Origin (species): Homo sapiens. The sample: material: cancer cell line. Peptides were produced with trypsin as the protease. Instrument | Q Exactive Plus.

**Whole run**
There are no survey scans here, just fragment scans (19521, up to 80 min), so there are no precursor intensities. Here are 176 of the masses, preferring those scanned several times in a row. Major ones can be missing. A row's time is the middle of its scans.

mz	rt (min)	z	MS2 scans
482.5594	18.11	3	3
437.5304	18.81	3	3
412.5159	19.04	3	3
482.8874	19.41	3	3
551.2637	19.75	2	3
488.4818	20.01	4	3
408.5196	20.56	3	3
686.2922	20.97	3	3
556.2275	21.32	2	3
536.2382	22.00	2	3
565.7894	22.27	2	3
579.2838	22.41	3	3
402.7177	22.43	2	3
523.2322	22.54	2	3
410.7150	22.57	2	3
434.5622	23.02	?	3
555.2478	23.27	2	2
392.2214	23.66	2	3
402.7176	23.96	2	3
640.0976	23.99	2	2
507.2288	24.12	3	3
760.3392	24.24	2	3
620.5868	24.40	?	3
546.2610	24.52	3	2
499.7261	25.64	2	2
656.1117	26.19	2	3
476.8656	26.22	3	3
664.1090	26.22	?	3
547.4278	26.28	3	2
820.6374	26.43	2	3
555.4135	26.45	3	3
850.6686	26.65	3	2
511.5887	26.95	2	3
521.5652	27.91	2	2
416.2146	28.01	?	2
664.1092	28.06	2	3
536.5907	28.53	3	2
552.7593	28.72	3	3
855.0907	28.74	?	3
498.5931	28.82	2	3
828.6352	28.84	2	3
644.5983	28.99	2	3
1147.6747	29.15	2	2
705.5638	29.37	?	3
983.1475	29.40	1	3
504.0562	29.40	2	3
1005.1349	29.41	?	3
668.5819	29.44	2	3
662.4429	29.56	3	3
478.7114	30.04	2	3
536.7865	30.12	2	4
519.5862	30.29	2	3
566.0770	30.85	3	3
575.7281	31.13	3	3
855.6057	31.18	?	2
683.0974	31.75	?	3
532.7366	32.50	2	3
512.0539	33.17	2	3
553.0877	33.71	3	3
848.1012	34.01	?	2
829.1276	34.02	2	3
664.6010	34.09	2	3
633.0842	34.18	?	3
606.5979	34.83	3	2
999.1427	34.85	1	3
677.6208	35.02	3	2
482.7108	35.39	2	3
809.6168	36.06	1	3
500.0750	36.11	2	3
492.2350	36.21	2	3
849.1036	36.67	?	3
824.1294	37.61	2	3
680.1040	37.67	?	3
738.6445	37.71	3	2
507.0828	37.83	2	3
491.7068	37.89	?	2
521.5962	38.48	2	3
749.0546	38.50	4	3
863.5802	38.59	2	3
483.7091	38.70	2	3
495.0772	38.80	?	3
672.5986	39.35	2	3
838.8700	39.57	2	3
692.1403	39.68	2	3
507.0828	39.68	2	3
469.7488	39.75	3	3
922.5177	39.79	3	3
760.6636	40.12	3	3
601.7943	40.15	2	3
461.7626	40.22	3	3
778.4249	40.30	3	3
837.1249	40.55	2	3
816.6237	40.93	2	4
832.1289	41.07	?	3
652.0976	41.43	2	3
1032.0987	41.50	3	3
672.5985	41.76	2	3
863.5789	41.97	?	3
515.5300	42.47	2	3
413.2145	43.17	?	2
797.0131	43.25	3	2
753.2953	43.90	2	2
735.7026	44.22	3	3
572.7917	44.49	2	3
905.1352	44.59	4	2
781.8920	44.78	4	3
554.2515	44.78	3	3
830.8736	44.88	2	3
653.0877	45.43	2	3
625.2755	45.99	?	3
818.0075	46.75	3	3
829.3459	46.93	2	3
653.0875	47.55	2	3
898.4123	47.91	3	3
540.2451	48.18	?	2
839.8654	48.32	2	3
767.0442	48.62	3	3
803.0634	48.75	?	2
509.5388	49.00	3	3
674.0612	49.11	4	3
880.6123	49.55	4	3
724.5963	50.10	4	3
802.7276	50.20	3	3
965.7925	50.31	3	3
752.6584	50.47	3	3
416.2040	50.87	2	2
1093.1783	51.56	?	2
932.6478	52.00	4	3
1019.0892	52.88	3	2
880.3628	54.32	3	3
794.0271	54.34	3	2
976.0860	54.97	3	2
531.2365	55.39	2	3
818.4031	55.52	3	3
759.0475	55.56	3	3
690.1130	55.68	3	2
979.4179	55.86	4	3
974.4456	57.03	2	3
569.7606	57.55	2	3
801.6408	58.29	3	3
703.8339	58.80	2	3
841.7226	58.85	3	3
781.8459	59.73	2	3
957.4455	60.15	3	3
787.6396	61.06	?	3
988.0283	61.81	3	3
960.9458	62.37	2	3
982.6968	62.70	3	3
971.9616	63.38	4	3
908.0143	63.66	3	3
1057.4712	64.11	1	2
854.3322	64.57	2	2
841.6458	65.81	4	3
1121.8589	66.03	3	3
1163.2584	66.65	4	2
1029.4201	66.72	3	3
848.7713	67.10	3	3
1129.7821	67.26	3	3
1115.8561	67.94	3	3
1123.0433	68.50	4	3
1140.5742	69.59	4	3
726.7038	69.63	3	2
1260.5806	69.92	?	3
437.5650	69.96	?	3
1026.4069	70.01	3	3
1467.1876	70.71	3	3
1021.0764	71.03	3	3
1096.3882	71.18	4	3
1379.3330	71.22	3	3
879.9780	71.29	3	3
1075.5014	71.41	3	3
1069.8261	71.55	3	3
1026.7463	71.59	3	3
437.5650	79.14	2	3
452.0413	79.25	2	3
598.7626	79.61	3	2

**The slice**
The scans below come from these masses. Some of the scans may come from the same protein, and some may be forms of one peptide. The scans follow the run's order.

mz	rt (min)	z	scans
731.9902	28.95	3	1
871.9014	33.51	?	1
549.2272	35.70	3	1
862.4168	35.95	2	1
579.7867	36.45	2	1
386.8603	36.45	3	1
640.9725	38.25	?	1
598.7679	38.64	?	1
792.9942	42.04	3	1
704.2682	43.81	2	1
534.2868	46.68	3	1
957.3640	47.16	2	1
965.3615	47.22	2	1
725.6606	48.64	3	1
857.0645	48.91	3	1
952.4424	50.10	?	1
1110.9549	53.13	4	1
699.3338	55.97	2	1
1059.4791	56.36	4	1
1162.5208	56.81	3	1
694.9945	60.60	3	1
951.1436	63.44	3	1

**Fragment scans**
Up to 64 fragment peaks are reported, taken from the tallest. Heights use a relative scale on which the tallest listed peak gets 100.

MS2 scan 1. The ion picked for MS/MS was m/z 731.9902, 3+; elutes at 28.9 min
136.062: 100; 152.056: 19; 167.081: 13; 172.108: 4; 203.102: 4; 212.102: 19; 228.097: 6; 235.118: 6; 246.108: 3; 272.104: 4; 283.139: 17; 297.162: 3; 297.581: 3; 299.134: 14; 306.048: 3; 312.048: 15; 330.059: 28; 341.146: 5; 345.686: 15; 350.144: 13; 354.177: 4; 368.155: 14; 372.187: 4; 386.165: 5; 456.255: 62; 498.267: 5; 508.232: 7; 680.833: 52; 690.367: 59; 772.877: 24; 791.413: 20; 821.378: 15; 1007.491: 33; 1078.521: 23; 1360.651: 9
Ion assignments:
ion	m/z
y2 +PS	203.102
y4 +PR	456.255
y5^2+ +H	297.162
y6 +P	690.367
y6^2+	345.686
y7 +T	791.413
y9 +SE	1007.491
y10 +A	1078.521
y13 +PGQ	1360.651
y13^2+	680.833
y15^2+ +PS	772.877
b2 +PN	212.102
b3 +S	299.134
b4 +S	386.165
b4-H2O	368.155
PH internal	235.118
PGQ internal	283.139
PGQA internal	354.177
Top hit: PNSSPS(ph)PSPGQASETPHPRPS - strong or PNSS(ph)PSPSPGQASETPHPRPS - very weak
Localization is not certain.
Protein: Sulfotransferase 2B1 (SULT2B1, O00204)

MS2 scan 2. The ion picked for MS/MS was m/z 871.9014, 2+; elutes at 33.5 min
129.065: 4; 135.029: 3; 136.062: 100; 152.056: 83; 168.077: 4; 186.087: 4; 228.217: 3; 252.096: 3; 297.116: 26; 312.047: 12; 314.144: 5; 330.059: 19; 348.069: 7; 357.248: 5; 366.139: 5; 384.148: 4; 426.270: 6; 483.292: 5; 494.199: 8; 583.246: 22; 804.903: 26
Ion assignments:
ion	m/z
y3 +PIK	357.248
b2 +QG	186.087
b3 +Q	314.144
y4-H3PO4	426.270
b2-H2O	168.077
b3-NH3	297.116
b4-NH3	384.148
b6-NH3	583.246
Top hit: QGQSQAASSSSVTS(ph)PIK - moderate
Protein: Cyclin-T2 (CCNT2, O60583), if the peptide is right

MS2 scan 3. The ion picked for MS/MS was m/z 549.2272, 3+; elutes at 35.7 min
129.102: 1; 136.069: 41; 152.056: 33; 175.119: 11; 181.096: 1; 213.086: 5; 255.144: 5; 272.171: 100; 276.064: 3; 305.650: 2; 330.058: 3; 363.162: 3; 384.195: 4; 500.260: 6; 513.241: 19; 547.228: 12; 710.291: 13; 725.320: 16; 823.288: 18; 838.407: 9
Ion assignments:
ion	m/z
y1 +R	175.119
y2 +P	272.171
y4 +C(cam)D	547.228
y5 +Y	710.291
y2-NH3	255.144
b4-H3PO4	384.195
b5-H3PO4	513.241
b6-H3PO4^2+	305.650
b7-H3PO4	725.320
b7-H3PO4^2+	363.162
b8-H3PO4	838.407
PD internal	213.086
C(cam)D internal	276.064
Top hit: ASRS(ph)EPDLYC(cam)DPR - moderate or AS(ph)RSEPDLYC(cam)DPR - very weak
Localization is not certain.
Protein: Plakophilin-1 (PKP1, Q13835)

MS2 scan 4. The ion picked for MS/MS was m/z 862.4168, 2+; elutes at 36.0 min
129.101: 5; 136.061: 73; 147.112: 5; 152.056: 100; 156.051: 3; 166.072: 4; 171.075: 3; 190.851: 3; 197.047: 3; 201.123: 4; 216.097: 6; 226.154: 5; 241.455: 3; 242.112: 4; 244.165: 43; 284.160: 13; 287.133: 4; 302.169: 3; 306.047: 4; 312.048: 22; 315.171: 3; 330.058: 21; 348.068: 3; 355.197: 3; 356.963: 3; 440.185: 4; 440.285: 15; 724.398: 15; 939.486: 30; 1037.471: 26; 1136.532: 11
Ion assignments:
ion	m/z
y1 +K	147.112
y2 +P	244.165
y4 +PV	440.285
y10	1037.471
y11 +V	1136.532
b2 +IS	201.123
b3 +T	302.169
y1-H2O	129.101
y2-H2O	226.154
y8-H3PO4	724.398
y10-H3PO4	939.486
b3-H2O	284.160
b4-H2O	355.197
GTG internal	216.097
ASQ internal	287.133
Top hit: ISTASQVSQGTGS(ph)PVPK - strong or ISTASQVSQGT(ph)GSPVPK - very weak
Localization is not certain.
Protein: YEATS domain-containing protein 2 (YEATS2, Q9ULM3)

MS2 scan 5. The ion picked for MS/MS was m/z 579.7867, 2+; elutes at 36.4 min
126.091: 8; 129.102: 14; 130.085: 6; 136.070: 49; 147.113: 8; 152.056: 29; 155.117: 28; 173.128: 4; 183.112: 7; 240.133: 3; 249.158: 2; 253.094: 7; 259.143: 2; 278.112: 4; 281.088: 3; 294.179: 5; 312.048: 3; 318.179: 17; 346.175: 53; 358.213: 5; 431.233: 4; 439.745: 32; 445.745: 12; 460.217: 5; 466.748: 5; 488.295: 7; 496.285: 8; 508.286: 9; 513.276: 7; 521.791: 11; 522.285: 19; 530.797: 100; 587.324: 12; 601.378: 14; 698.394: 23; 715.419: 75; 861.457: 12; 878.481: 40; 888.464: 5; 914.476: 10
Ion assignments:
ion	m/z
y5	488.295
y6 +L	601.378
y7 +N	715.419
y7^2+	358.213
y8 +Y	878.481
y8^2+	439.745
y9^2+ +L	496.285
b2 +S(ph)L	281.088
y7-NH3	698.394
y8-NH3	861.457
y8-NH3^2+	431.233
b2-H3PO4	183.112
b3-H3PO4	346.175
b4-H3PO4	460.217
a2	253.094
prec-H3PO4^2+	530.797
YN internal	278.112
Top hit: S(ph)LYNLGGAKR - very strong
Protein: Keratin, type II cytoskeletal 75 (KRT75, O95678) (or a close relative), a common contaminant

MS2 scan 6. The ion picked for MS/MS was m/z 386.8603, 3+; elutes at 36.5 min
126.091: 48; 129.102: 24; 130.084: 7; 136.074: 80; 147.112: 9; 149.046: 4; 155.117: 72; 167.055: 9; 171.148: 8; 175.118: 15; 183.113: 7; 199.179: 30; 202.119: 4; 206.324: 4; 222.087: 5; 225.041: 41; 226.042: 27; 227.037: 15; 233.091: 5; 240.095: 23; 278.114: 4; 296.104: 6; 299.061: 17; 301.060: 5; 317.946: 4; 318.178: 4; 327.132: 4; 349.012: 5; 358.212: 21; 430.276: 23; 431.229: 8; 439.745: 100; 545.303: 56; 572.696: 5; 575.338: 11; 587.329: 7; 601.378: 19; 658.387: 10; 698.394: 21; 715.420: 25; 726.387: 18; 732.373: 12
Same neutral mass as scan 5, in a different charge state and at about the same time. The peaks in common include scan 5's y6, y7, y7^2+ and y8^2+.
Ion assignments:
ion	m/z
y1 +R	175.118
y6	601.378
y7 +N	715.420
y7^2+	358.212
y8^2+ +Y	439.745
y7-NH3	698.394
y8-NH3^2+	431.229
b2-H3PO4	183.113
immonium Y	136.074
Top hit: S(ph)LYNLGGAKR - strong
Protein: Keratin, type II cytoskeletal 75 (KRT75, O95678) (or a close relative), a common contaminant

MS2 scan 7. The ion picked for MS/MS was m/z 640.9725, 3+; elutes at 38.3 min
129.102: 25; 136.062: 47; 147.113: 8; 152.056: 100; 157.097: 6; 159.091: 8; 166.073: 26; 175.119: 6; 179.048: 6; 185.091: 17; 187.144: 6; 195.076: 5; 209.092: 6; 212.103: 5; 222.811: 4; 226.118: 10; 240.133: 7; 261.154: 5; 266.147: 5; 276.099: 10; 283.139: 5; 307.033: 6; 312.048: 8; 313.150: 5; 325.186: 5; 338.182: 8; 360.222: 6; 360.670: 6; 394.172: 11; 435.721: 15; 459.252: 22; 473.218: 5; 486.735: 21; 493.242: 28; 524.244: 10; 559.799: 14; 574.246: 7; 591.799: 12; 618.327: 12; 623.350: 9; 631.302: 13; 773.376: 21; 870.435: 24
Ion assignments:
ion	m/z
y1 +K	147.113
y2 +N	261.154
y4 +PT	459.252
b2 +QP	226.118
b3 +G	283.139
b6 +QVI	623.350
y1-H2O	129.102
y8-H3PO4	773.376
y9-H3PO4	870.435
y9-H3PO4^2+	435.721
b2-NH3	209.092
b4-NH3	394.172
b5-NH3	493.242
PTN internal	313.150
Top hit: QPGQVIGATTPSTGS(ph)PTNK - weak or QPGQVIGATTPS(ph)TGSPTNK - very weak or QPGQVIGATTPST(ph)GSPTNK - very weak
Localization is not certain.
Protein: YEATS domain-containing protein 2 (YEATS2, Q9ULM3)

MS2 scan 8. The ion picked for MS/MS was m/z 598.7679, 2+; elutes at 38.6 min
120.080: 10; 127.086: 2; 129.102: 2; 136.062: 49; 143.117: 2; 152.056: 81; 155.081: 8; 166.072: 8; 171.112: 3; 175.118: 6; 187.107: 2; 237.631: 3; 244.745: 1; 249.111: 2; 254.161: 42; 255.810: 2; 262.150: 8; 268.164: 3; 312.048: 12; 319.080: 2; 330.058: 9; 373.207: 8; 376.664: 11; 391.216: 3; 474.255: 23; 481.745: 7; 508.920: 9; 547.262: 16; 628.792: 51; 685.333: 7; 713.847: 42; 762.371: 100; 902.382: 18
Ion assignments:
ion	m/z
y1 +R	175.118
y5	762.371
b1 +(ac)-K	171.112
b2 +P	268.164
a1	143.117
Top hit: (ac)-KPS(ph)WLQC(cam)R - moderate or K(ac)PS(ph)WLQC(cam)R - very weak
Localization is not certain.
Protein: Acyl-CoA synthetase short-chain family member 3, mitochondrial (ACSS3, Q9H6R3)

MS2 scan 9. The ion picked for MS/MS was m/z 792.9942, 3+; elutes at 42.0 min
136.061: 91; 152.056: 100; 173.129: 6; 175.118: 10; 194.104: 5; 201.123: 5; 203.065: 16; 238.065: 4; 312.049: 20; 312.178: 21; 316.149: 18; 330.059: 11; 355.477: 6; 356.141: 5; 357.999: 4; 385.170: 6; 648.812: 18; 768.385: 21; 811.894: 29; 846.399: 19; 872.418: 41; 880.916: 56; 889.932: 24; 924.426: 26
Ion assignments:
ion	m/z
y1 +R	175.118
y2 +H	312.178
y8	872.418
y12^2+	648.812
b2 +SD	203.065
b3 +L	316.149
y15-H3PO4^2+	768.385
y16-H3PO4^2+	811.894
b4-H3PO4	385.170
Top hit: SDLS(ph)SSSGS(ph)LSLSHGSSSLEHR - very weak or SDLSSS(ph)SGS(ph)LSLSHGSSSLEHR - very weak or SDLSS(ph)SSGS(ph)LSLSHGSSSLEHR - very weak
Localization is not certain.
Protein: Rho guanine nucleotide exchange factor 10 (ARHGEF10, O15013), if the peptide is right

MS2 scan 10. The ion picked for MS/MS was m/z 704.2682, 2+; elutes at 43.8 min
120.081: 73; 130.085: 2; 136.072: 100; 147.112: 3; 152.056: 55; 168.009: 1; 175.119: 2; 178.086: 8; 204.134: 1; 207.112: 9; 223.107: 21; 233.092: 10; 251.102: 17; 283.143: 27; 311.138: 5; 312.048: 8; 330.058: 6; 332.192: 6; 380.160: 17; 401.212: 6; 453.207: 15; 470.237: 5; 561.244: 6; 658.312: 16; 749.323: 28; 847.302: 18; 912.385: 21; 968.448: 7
Ion assignments:
ion	m/z
y1 +K	147.112
y3 +GQ	332.192
y7	847.302
b2 +YS	251.102
y1-NH3	130.085
y4-H2O	401.212
y7-H3PO4	749.323
y8-H3PO4	912.385
b2-H2O	233.092
b3-H2O	380.160
a2	223.107
FY-CO internal	283.143
FY internal	311.138
immonium F	120.081
Top hit: YSFYST(ph)C(cam)SGQK - weak or YSFYS(ph)TC(cam)SGQK - weak or YSFYSTC(cam)S(ph)GQK - very weak
Localization is not certain.
Protein: Plakophilin-1 (PKP1, Q13835)

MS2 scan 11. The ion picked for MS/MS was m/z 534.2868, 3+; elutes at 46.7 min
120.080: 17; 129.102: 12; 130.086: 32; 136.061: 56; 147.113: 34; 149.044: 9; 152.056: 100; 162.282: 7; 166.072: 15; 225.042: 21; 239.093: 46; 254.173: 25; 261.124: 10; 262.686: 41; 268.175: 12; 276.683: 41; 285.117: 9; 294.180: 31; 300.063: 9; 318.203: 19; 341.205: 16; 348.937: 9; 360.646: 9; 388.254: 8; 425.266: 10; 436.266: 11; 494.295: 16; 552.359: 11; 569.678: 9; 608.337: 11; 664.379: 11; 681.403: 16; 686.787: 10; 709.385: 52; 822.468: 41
Ion assignments:
ion	m/z
y1 +K	147.113
y2 +F	294.180
y4 +SL	494.295
y5 +N	608.337
y6 +T	709.385
y7 +L	822.468
y1-H2O	129.102
y1-NH3	130.086
b2-NH3	268.175
b5-H3PO4	552.359
b5-H3PO4^2+	276.683
b6-H3PO4	681.403
b6-H3PO4^2+	341.205
immonium F	120.080
Top hit: KRVS(ph)VELTNSLFK - very strong
Protein: Junction plakoglobin (JUP, P14923)

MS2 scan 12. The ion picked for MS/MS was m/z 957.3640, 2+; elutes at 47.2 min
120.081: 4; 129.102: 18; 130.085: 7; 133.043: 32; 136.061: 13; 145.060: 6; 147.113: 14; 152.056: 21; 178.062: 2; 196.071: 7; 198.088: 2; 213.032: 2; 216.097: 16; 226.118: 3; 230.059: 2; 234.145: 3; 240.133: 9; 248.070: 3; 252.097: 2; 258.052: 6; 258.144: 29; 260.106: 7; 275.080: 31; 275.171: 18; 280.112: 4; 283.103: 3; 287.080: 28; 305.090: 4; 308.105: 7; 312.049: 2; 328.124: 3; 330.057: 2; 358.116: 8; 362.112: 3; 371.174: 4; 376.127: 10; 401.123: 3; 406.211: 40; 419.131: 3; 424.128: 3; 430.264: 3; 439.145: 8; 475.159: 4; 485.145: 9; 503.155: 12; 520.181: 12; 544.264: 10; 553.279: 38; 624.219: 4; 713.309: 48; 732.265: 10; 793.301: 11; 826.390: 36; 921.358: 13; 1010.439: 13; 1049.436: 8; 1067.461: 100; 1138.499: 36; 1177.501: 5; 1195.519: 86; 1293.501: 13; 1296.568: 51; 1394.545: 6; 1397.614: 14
Ion assignments:
ion	m/z
y1 +K	147.113
y2 +Q	275.171
y3 +M	406.211
y4 +F	553.279
y5 +C(cam)	713.309
y6 +I	826.390
y11	1293.501
y12 +T	1394.545
b2 +GS	145.060
b3 +C(cam)	305.090
b4 +N	419.131
b5 +T	520.181
y1-H2O	129.102
y1-NH3	130.085
y2-NH3	258.144
y8-H3PO4	1010.439
y9-H3PO4	1067.461
y10-H3PO4	1138.499
y11-H3PO4	1195.519
y12-H3PO4	1296.568
y13-H3PO4	1397.614
b3-H2O	287.080
b4-H2O	401.123
b5-NH3	503.155
b8-NH3	732.265
NT-H2O internal	198.088
NT internal	216.097
SC(cam)-H2O internal	230.059
SC(cam) internal	248.070
MQ internal	260.106
C(cam)N internal	275.080
C(cam)F-CO internal	280.112
C(cam)F internal	308.105
C(cam)NT-H2O internal	358.116
SC(cam)N internal	362.112
C(cam)NT internal	376.127
C(cam)FM internal	439.145
immonium F	120.081
immonium C(cam)	133.043
Top hit: GSC(cam)NTTGAGS(ph)DIC(cam)FMQK - very strong
Protein: Plakophilin-1 (PKP1, Q13835)

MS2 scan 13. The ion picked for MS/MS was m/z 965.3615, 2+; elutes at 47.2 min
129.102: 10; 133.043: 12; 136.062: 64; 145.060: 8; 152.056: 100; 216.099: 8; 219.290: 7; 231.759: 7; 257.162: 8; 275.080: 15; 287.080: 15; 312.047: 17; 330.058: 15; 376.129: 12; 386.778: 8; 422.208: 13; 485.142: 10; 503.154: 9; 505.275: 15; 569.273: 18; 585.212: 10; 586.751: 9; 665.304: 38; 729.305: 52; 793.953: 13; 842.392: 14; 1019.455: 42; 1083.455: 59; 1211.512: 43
Against scan 12, this peptide measures about 15.99 Da heavier. Shared peaks include scan 12's b2. Shifted by that mass: that scan's y3 to 422.208, y4 to 569.273, y5 to 729.305, y6 to 842.392.
Ion assignments:
ion	m/z
y3 +M(ox)QK	422.208
y4 +F	569.273
y5 +C(cam)	729.305
y6 +I	842.392
b2 +GS	145.060
y1-H2O	129.102
y2-H2O	257.162
y4-CH4SO	505.275
y5-CH4SO	665.304
y9-H3PO4	1083.455
y11-H3PO4	1211.512
b3-H2O	287.080
b5-NH3	503.154
C(cam)NT internal	376.129
immonium C(cam)	133.043
Top hit: GSC(cam)NTTGAGS(ph)DIC(cam)FM(ox)QK - strong
Protein: Plakophilin-1 (PKP1, Q13835)

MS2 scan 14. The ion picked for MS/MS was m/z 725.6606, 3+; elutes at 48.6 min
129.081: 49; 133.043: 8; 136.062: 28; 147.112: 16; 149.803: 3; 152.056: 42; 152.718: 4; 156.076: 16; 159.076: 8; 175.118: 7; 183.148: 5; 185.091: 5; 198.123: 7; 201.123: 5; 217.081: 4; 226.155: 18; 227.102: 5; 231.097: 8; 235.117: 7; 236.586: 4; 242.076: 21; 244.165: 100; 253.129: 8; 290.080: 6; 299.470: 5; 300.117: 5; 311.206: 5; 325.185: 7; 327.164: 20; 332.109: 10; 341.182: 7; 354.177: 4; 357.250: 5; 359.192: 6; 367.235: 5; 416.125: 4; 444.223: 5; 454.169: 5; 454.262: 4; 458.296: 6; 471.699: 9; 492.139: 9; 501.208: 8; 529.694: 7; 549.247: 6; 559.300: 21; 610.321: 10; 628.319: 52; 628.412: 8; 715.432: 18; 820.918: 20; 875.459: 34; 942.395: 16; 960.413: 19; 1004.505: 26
Ion assignments:
ion	m/z
y1 +K	147.112
y2 +P	244.165
y3 +I	357.250
y4 +T	458.296
y7 +SGL	715.432
y8 +C(cam)	875.459
y9 +E	1004.505
y10^2+ +I	559.300
b2 +AS	159.076
b4 +S(ph)K	454.169
b9^2+	529.694
y2-H2O	226.155
b5-H2O	549.247
b9-H3PO4	960.413
SED internal	332.109
SGLT internal	359.192
C(cam)SED internal	492.139
immonium C(cam)	133.043
Top hit: ASS(ph)KIC(cam)SEDIEC(cam)SGLTIPK - moderate or ASSKIC(cam)S(ph)EDIEC(cam)SGLTIPK - very weak or AS(ph)SKIC(cam)SEDIEC(cam)SGLTIPK - very weak
Localization is not certain.
Protein: Plakophilin-1 (PKP1, Q13835)

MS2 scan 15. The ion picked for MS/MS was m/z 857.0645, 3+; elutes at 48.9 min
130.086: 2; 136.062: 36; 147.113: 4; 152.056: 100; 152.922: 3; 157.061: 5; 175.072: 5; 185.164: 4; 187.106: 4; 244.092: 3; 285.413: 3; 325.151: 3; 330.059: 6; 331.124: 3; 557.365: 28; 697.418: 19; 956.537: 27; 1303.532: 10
Ion assignments:
ion	m/z
y1 +K	147.113
y5	557.365
b2 +SS	175.072
b13	1303.532
y1-NH3	130.086
y7-H3PO4	697.418
y10-H3PO4	956.537
b2-H2O	157.061
b3-H2O	244.092
b4-H2O	331.124
VS internal	187.106
Top hit: SSSSSSQPEHSAMLVSTAAS(ph)PSLIK - strong
Protein: Lamina-associated polypeptide 2, isoform alpha (TMPO, P42166)

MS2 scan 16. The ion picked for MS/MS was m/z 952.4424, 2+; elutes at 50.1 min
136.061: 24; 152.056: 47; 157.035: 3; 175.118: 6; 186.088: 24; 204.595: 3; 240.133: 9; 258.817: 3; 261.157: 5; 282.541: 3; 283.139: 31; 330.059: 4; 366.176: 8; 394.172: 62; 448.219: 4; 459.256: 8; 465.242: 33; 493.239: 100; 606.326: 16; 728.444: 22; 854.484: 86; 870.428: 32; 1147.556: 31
Ion assignments:
ion	m/z
y2 +NK	261.157
y4 +PT	459.256
b4	394.172
b5 +V	493.239
b6 +I	606.326
y9-H3PO4	870.428
a4	366.176
a5	465.242
PGQ internal	283.139
Top hit: (pyro)-QPGQVIGATTPSTGS(ph)PTNK - weak or (pyro)-QPGQVIGATTPS(ph)TGSPTNK - very weak or (pyro)-QPGQVIGATTPST(ph)GSPTNK - very weak
Localization is not certain.
Protein: YEATS domain-containing protein 2 (YEATS2, Q9ULM3)

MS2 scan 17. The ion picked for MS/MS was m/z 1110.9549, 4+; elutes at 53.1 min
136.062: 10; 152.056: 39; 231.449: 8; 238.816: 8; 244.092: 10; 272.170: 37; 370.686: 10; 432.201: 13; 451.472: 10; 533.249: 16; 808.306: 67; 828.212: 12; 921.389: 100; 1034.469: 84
Ion assignments:
ion	m/z
y2 +PR	272.170
y3 +C(cam)	432.201
y4 +T	533.249
y6 +C(cam)D	808.306
y7 +L	921.389
y8 +I	1034.469
QD internal	244.092
Top hit: KGEEEVT(ph)AVDGYETDHQDYC(cam)EVC(cam)QQGGEIILC(cam)DTC(cam)PR - very weak or KGEEEVTAVDGYET(ph)DHQDYC(cam)EVC(cam)QQGGEIILC(cam)DTC(cam)PR - very weak or KGEEEVTAVDGY(ph)ETDHQDYC(cam)EVC(cam)QQGGEIILC(cam)DTC(cam)PR - very weak or KGEEEVTAVDGYETDHQDY(ph)C(cam)EVC(cam)QQGGEIILC(cam)DTC(cam)PR - very weak
Localization is not certain.
Protein: Chromodomain-helicase-DNA-binding protein 4 (CHD4, Q14839), if the peptide is right

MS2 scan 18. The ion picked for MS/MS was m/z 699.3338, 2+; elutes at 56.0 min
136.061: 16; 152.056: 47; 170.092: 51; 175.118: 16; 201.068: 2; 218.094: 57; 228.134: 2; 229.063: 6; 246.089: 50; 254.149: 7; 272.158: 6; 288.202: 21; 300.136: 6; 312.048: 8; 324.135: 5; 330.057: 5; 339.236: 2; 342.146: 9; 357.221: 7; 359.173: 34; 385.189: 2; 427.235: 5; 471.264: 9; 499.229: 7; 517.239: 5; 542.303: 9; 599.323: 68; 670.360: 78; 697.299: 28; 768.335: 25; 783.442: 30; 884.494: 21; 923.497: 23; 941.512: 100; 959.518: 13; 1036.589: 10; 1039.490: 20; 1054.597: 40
Ion assignments:
ion	m/z
y1 +R	175.118
y2 +L	288.202
y6	697.299
y7 +A	768.335
y10 +GTL	1039.490
b2 +NM	246.089
b3 +L	359.173
b5 +GT	517.239
y3-H3PO4	357.221
y4-H3PO4	471.264
y5-H3PO4	542.303
y6-H3PO4	599.323
y7-H3PO4	670.360
y8-H3PO4	783.442
y9-H3PO4	884.494
y10-H3PO4	941.512
y11-H3PO4	1054.597
b2-NH3	229.063
b3-NH3	342.146
b5-H2O	499.229
a2	218.094
LGT-H2O internal	254.149
LGT internal	272.158
Top hit: NMLGTLAGANS(ph)LR - very strong
Protein: Plakophilin-1 (PKP1, Q13835)

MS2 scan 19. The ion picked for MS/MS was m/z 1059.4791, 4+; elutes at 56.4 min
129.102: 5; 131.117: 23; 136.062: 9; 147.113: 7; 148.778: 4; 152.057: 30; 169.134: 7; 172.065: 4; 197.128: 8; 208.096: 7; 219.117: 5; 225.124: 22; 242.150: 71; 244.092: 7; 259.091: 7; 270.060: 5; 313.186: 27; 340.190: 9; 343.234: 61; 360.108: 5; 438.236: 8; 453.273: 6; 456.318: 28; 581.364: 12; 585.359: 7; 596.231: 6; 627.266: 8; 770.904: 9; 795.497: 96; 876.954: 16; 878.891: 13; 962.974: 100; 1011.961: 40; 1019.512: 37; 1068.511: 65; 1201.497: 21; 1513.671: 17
Ion assignments:
ion	m/z
y1 +K	147.113
y3 +PV	343.234
y4 +L	456.318
y5 +E	585.359
y7 +PI	795.497
y13^2+	770.904
y17^2+	1011.961
y18^2+ +L	1068.511
b2 +LQ	242.150
b3 +A	313.186
b13	1513.671
b15^2+ +NE	878.891
y1-H2O	129.102
y15-H3PO4^2+	876.954
y17-H3PO4^2+	962.974
y18-H3PO4^2+	1019.512
b2-NH3	225.124
PV-CO internal	169.134
PV internal	197.128
NE internal	244.092
EE internal	259.091
PIEL internal	453.273
Top hit: LQAYLEEHAEEEANEEDVLGDET(ph)EEEETKPIELPVK - weak or LQAYLEEHAEEEANEEDVLGDETEEEET(ph)KPIELPVK - very weak
Localization is not certain.
Protein: SAP domain-containing ribonucleoprotein (SARNP, P82979)

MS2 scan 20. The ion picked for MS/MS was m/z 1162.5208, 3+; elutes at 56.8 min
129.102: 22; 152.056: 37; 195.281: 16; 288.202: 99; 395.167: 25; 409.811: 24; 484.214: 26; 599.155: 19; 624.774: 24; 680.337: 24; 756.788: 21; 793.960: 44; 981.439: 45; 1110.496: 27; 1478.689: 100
Ion assignments:
ion	m/z
y2 +LR	288.202
y5 +NYD	680.337
y7 +WD	981.439
y8 +E	1110.496
y12	1478.689
b7-H3PO4	484.214
Top hit: GS(ph)GTGAAGASDTTIKPNPENTGPTLEWDNYDLR - very weak or GSGT(ph)GAAGASDTTIKPNPENTGPTLEWDNYDLR - very weak or GSGTGAAGAS(ph)DTTIKPNPENTGPTLEWDNYDLR - very weak or GSGTGAAGASDTT(ph)IKPNPENTGPTLEWDNYDLR - very weak
Localization is not certain.
Protein: E3 SUMO-protein ligase RanBP2 (RANBP2, P49792) (or a close relative), if the peptide is right

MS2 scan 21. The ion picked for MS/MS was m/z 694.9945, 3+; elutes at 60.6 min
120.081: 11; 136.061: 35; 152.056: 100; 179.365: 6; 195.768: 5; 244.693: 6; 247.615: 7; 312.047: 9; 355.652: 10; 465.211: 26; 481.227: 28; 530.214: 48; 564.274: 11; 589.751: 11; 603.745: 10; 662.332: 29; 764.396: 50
Ion assignments:
ion	m/z
y4	465.211
y5 +V	564.274
y7 +SI	764.396
b3^2+ +RRT(ph)	247.615
b5^2+ +TD	355.652
b8^2+ +FSD	530.214
b9^2+ +F	603.745
b8-H3PO4^2+	481.227
prec-H3PO4^3+	662.332
immonium F	120.081
Top hit: RRT(ph)TDFSDFLSIVGC(cam)TK - weak or RRTT(ph)DFSDFLSIVGC(cam)TK - very weak or RRTTDFS(ph)DFLSIVGC(cam)TK - very weak
Localization is not certain.
Protein: Cysteine and histidine-rich domain-containing protein 1 (CHORDC1, Q9UHD1)

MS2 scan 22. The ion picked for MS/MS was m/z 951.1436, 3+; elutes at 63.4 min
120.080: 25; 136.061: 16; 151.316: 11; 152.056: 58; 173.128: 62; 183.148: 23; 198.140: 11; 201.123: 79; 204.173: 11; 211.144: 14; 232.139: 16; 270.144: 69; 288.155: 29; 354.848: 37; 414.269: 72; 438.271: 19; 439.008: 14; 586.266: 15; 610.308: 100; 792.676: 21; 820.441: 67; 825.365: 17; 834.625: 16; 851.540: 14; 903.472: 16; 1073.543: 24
Ion assignments:
ion	m/z
y2 +GR	232.139
y6	610.308
y8 +PL	820.441
y11^2+ +PSS(ph)	586.266
b2 +SL	201.123
b3 +S	288.155
y11-H3PO4	1073.543
b3-H2O	270.144
a2	173.128
PI-CO internal	183.148
PI internal	211.144
PILN internal	438.271
immonium F	120.080
Top hit: SLSFPILNPALSQPSQPSS(ph)PLPGSHGR - weak or SLSFPILNPALSQPSQPS(ph)SPLPGSHGR - very weak
Localization is not certain.
Protein: RING finger protein 214 (RNF214, Q8ND24), if the peptide is right

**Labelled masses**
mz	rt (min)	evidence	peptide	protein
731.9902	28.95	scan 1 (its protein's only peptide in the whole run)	PNSSPS(ph)PSPGQASETPHPRPS (site uncertain)	SULT2B1 (rests on one peptide)
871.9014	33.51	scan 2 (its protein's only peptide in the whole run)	QGQSQAASSSSVTS(ph)PIK (uncertain)	CCNT2, if the peptide is right (rests on one peptide)
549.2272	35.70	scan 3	ASRS(ph)EPDLYC(cam)DPR (site uncertain)	PKP1
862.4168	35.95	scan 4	ISTASQVSQGTGS(ph)PVPK (site uncertain)	YEATS2
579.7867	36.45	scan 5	S(ph)LYNLGGAKR	KRT75 (or a close relative), a contaminant
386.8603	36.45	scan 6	S(ph)LYNLGGAKR	KRT75 (or a close relative), a contaminant
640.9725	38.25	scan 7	QPGQVIGATTPSTGS(ph)PTNK (site uncertain)	YEATS2
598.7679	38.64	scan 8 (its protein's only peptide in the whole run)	(ac)-KPS(ph)WLQC(cam)R (site uncertain)	ACSS3 (rests on one peptide)
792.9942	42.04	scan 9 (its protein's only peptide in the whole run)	SDLS(ph)SSSGS(ph)LSLSHGSSSLEHR (only a guess)	ARHGEF10, if the peptide is right (rests on one peptide)
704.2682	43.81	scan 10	YSFYST(ph)C(cam)SGQK (site uncertain)	PKP1
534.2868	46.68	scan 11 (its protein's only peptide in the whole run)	KRVS(ph)VELTNSLFK	JUP (rests on one peptide)
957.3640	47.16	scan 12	GSC(cam)NTTGAGS(ph)DIC(cam)FMQK	PKP1
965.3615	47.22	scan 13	GSC(cam)NTTGAGS(ph)DIC(cam)FM(ox)QK	PKP1
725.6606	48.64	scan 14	ASS(ph)KIC(cam)SEDIEC(cam)SGLTIPK (site uncertain)	PKP1
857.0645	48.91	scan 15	SSSSSSQPEHSAMLVSTAAS(ph)PSLIK	TMPO
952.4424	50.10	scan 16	(pyro)-QPGQVIGATTPSTGS(ph)PTNK (site uncertain)	YEATS2
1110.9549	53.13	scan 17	KGEEEVT(ph)AVDGYETDHQDYC(cam)EVC(cam)QQGGEIILC(cam)DTC(cam)PR (only a guess)	CHD4, if the peptide is right
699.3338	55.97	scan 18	NMLGTLAGANS(ph)LR	PKP1
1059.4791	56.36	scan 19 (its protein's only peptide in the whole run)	LQAYLEEHAEEEANEEDVLGDET(ph)EEEETKPIELPVK (site uncertain)	SARNP (rests on one peptide)
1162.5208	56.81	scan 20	GS(ph)GTGAAGASDTTIKPNPENTGPTLEWDNYDLR (only a guess)	RANBP2 (or a close relative), if the peptide is right
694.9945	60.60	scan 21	RRT(ph)TDFSDFLSIVGC(cam)TK (site uncertain)	CHORDC1
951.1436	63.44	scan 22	SLSFPILNPALSQPSQPSS(ph)PLPGSHGR (only a guess)	RNF214, if the peptide is right

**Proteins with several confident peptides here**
- Scans 3, 10, 12, 13, 14 and 18: 5 peptides of Plakophilin-1 (PKP1, Q13835). These scans cover residues 133-149, 152-164, 184-194, 231-249 and 729-741 of its 747 residues.
- Scans 4, 7 and 16: 2 peptides of YEATS domain-containing protein 2 (YEATS2, Q9ULM3). These scans cover residues 505-540 of its 1422 residues.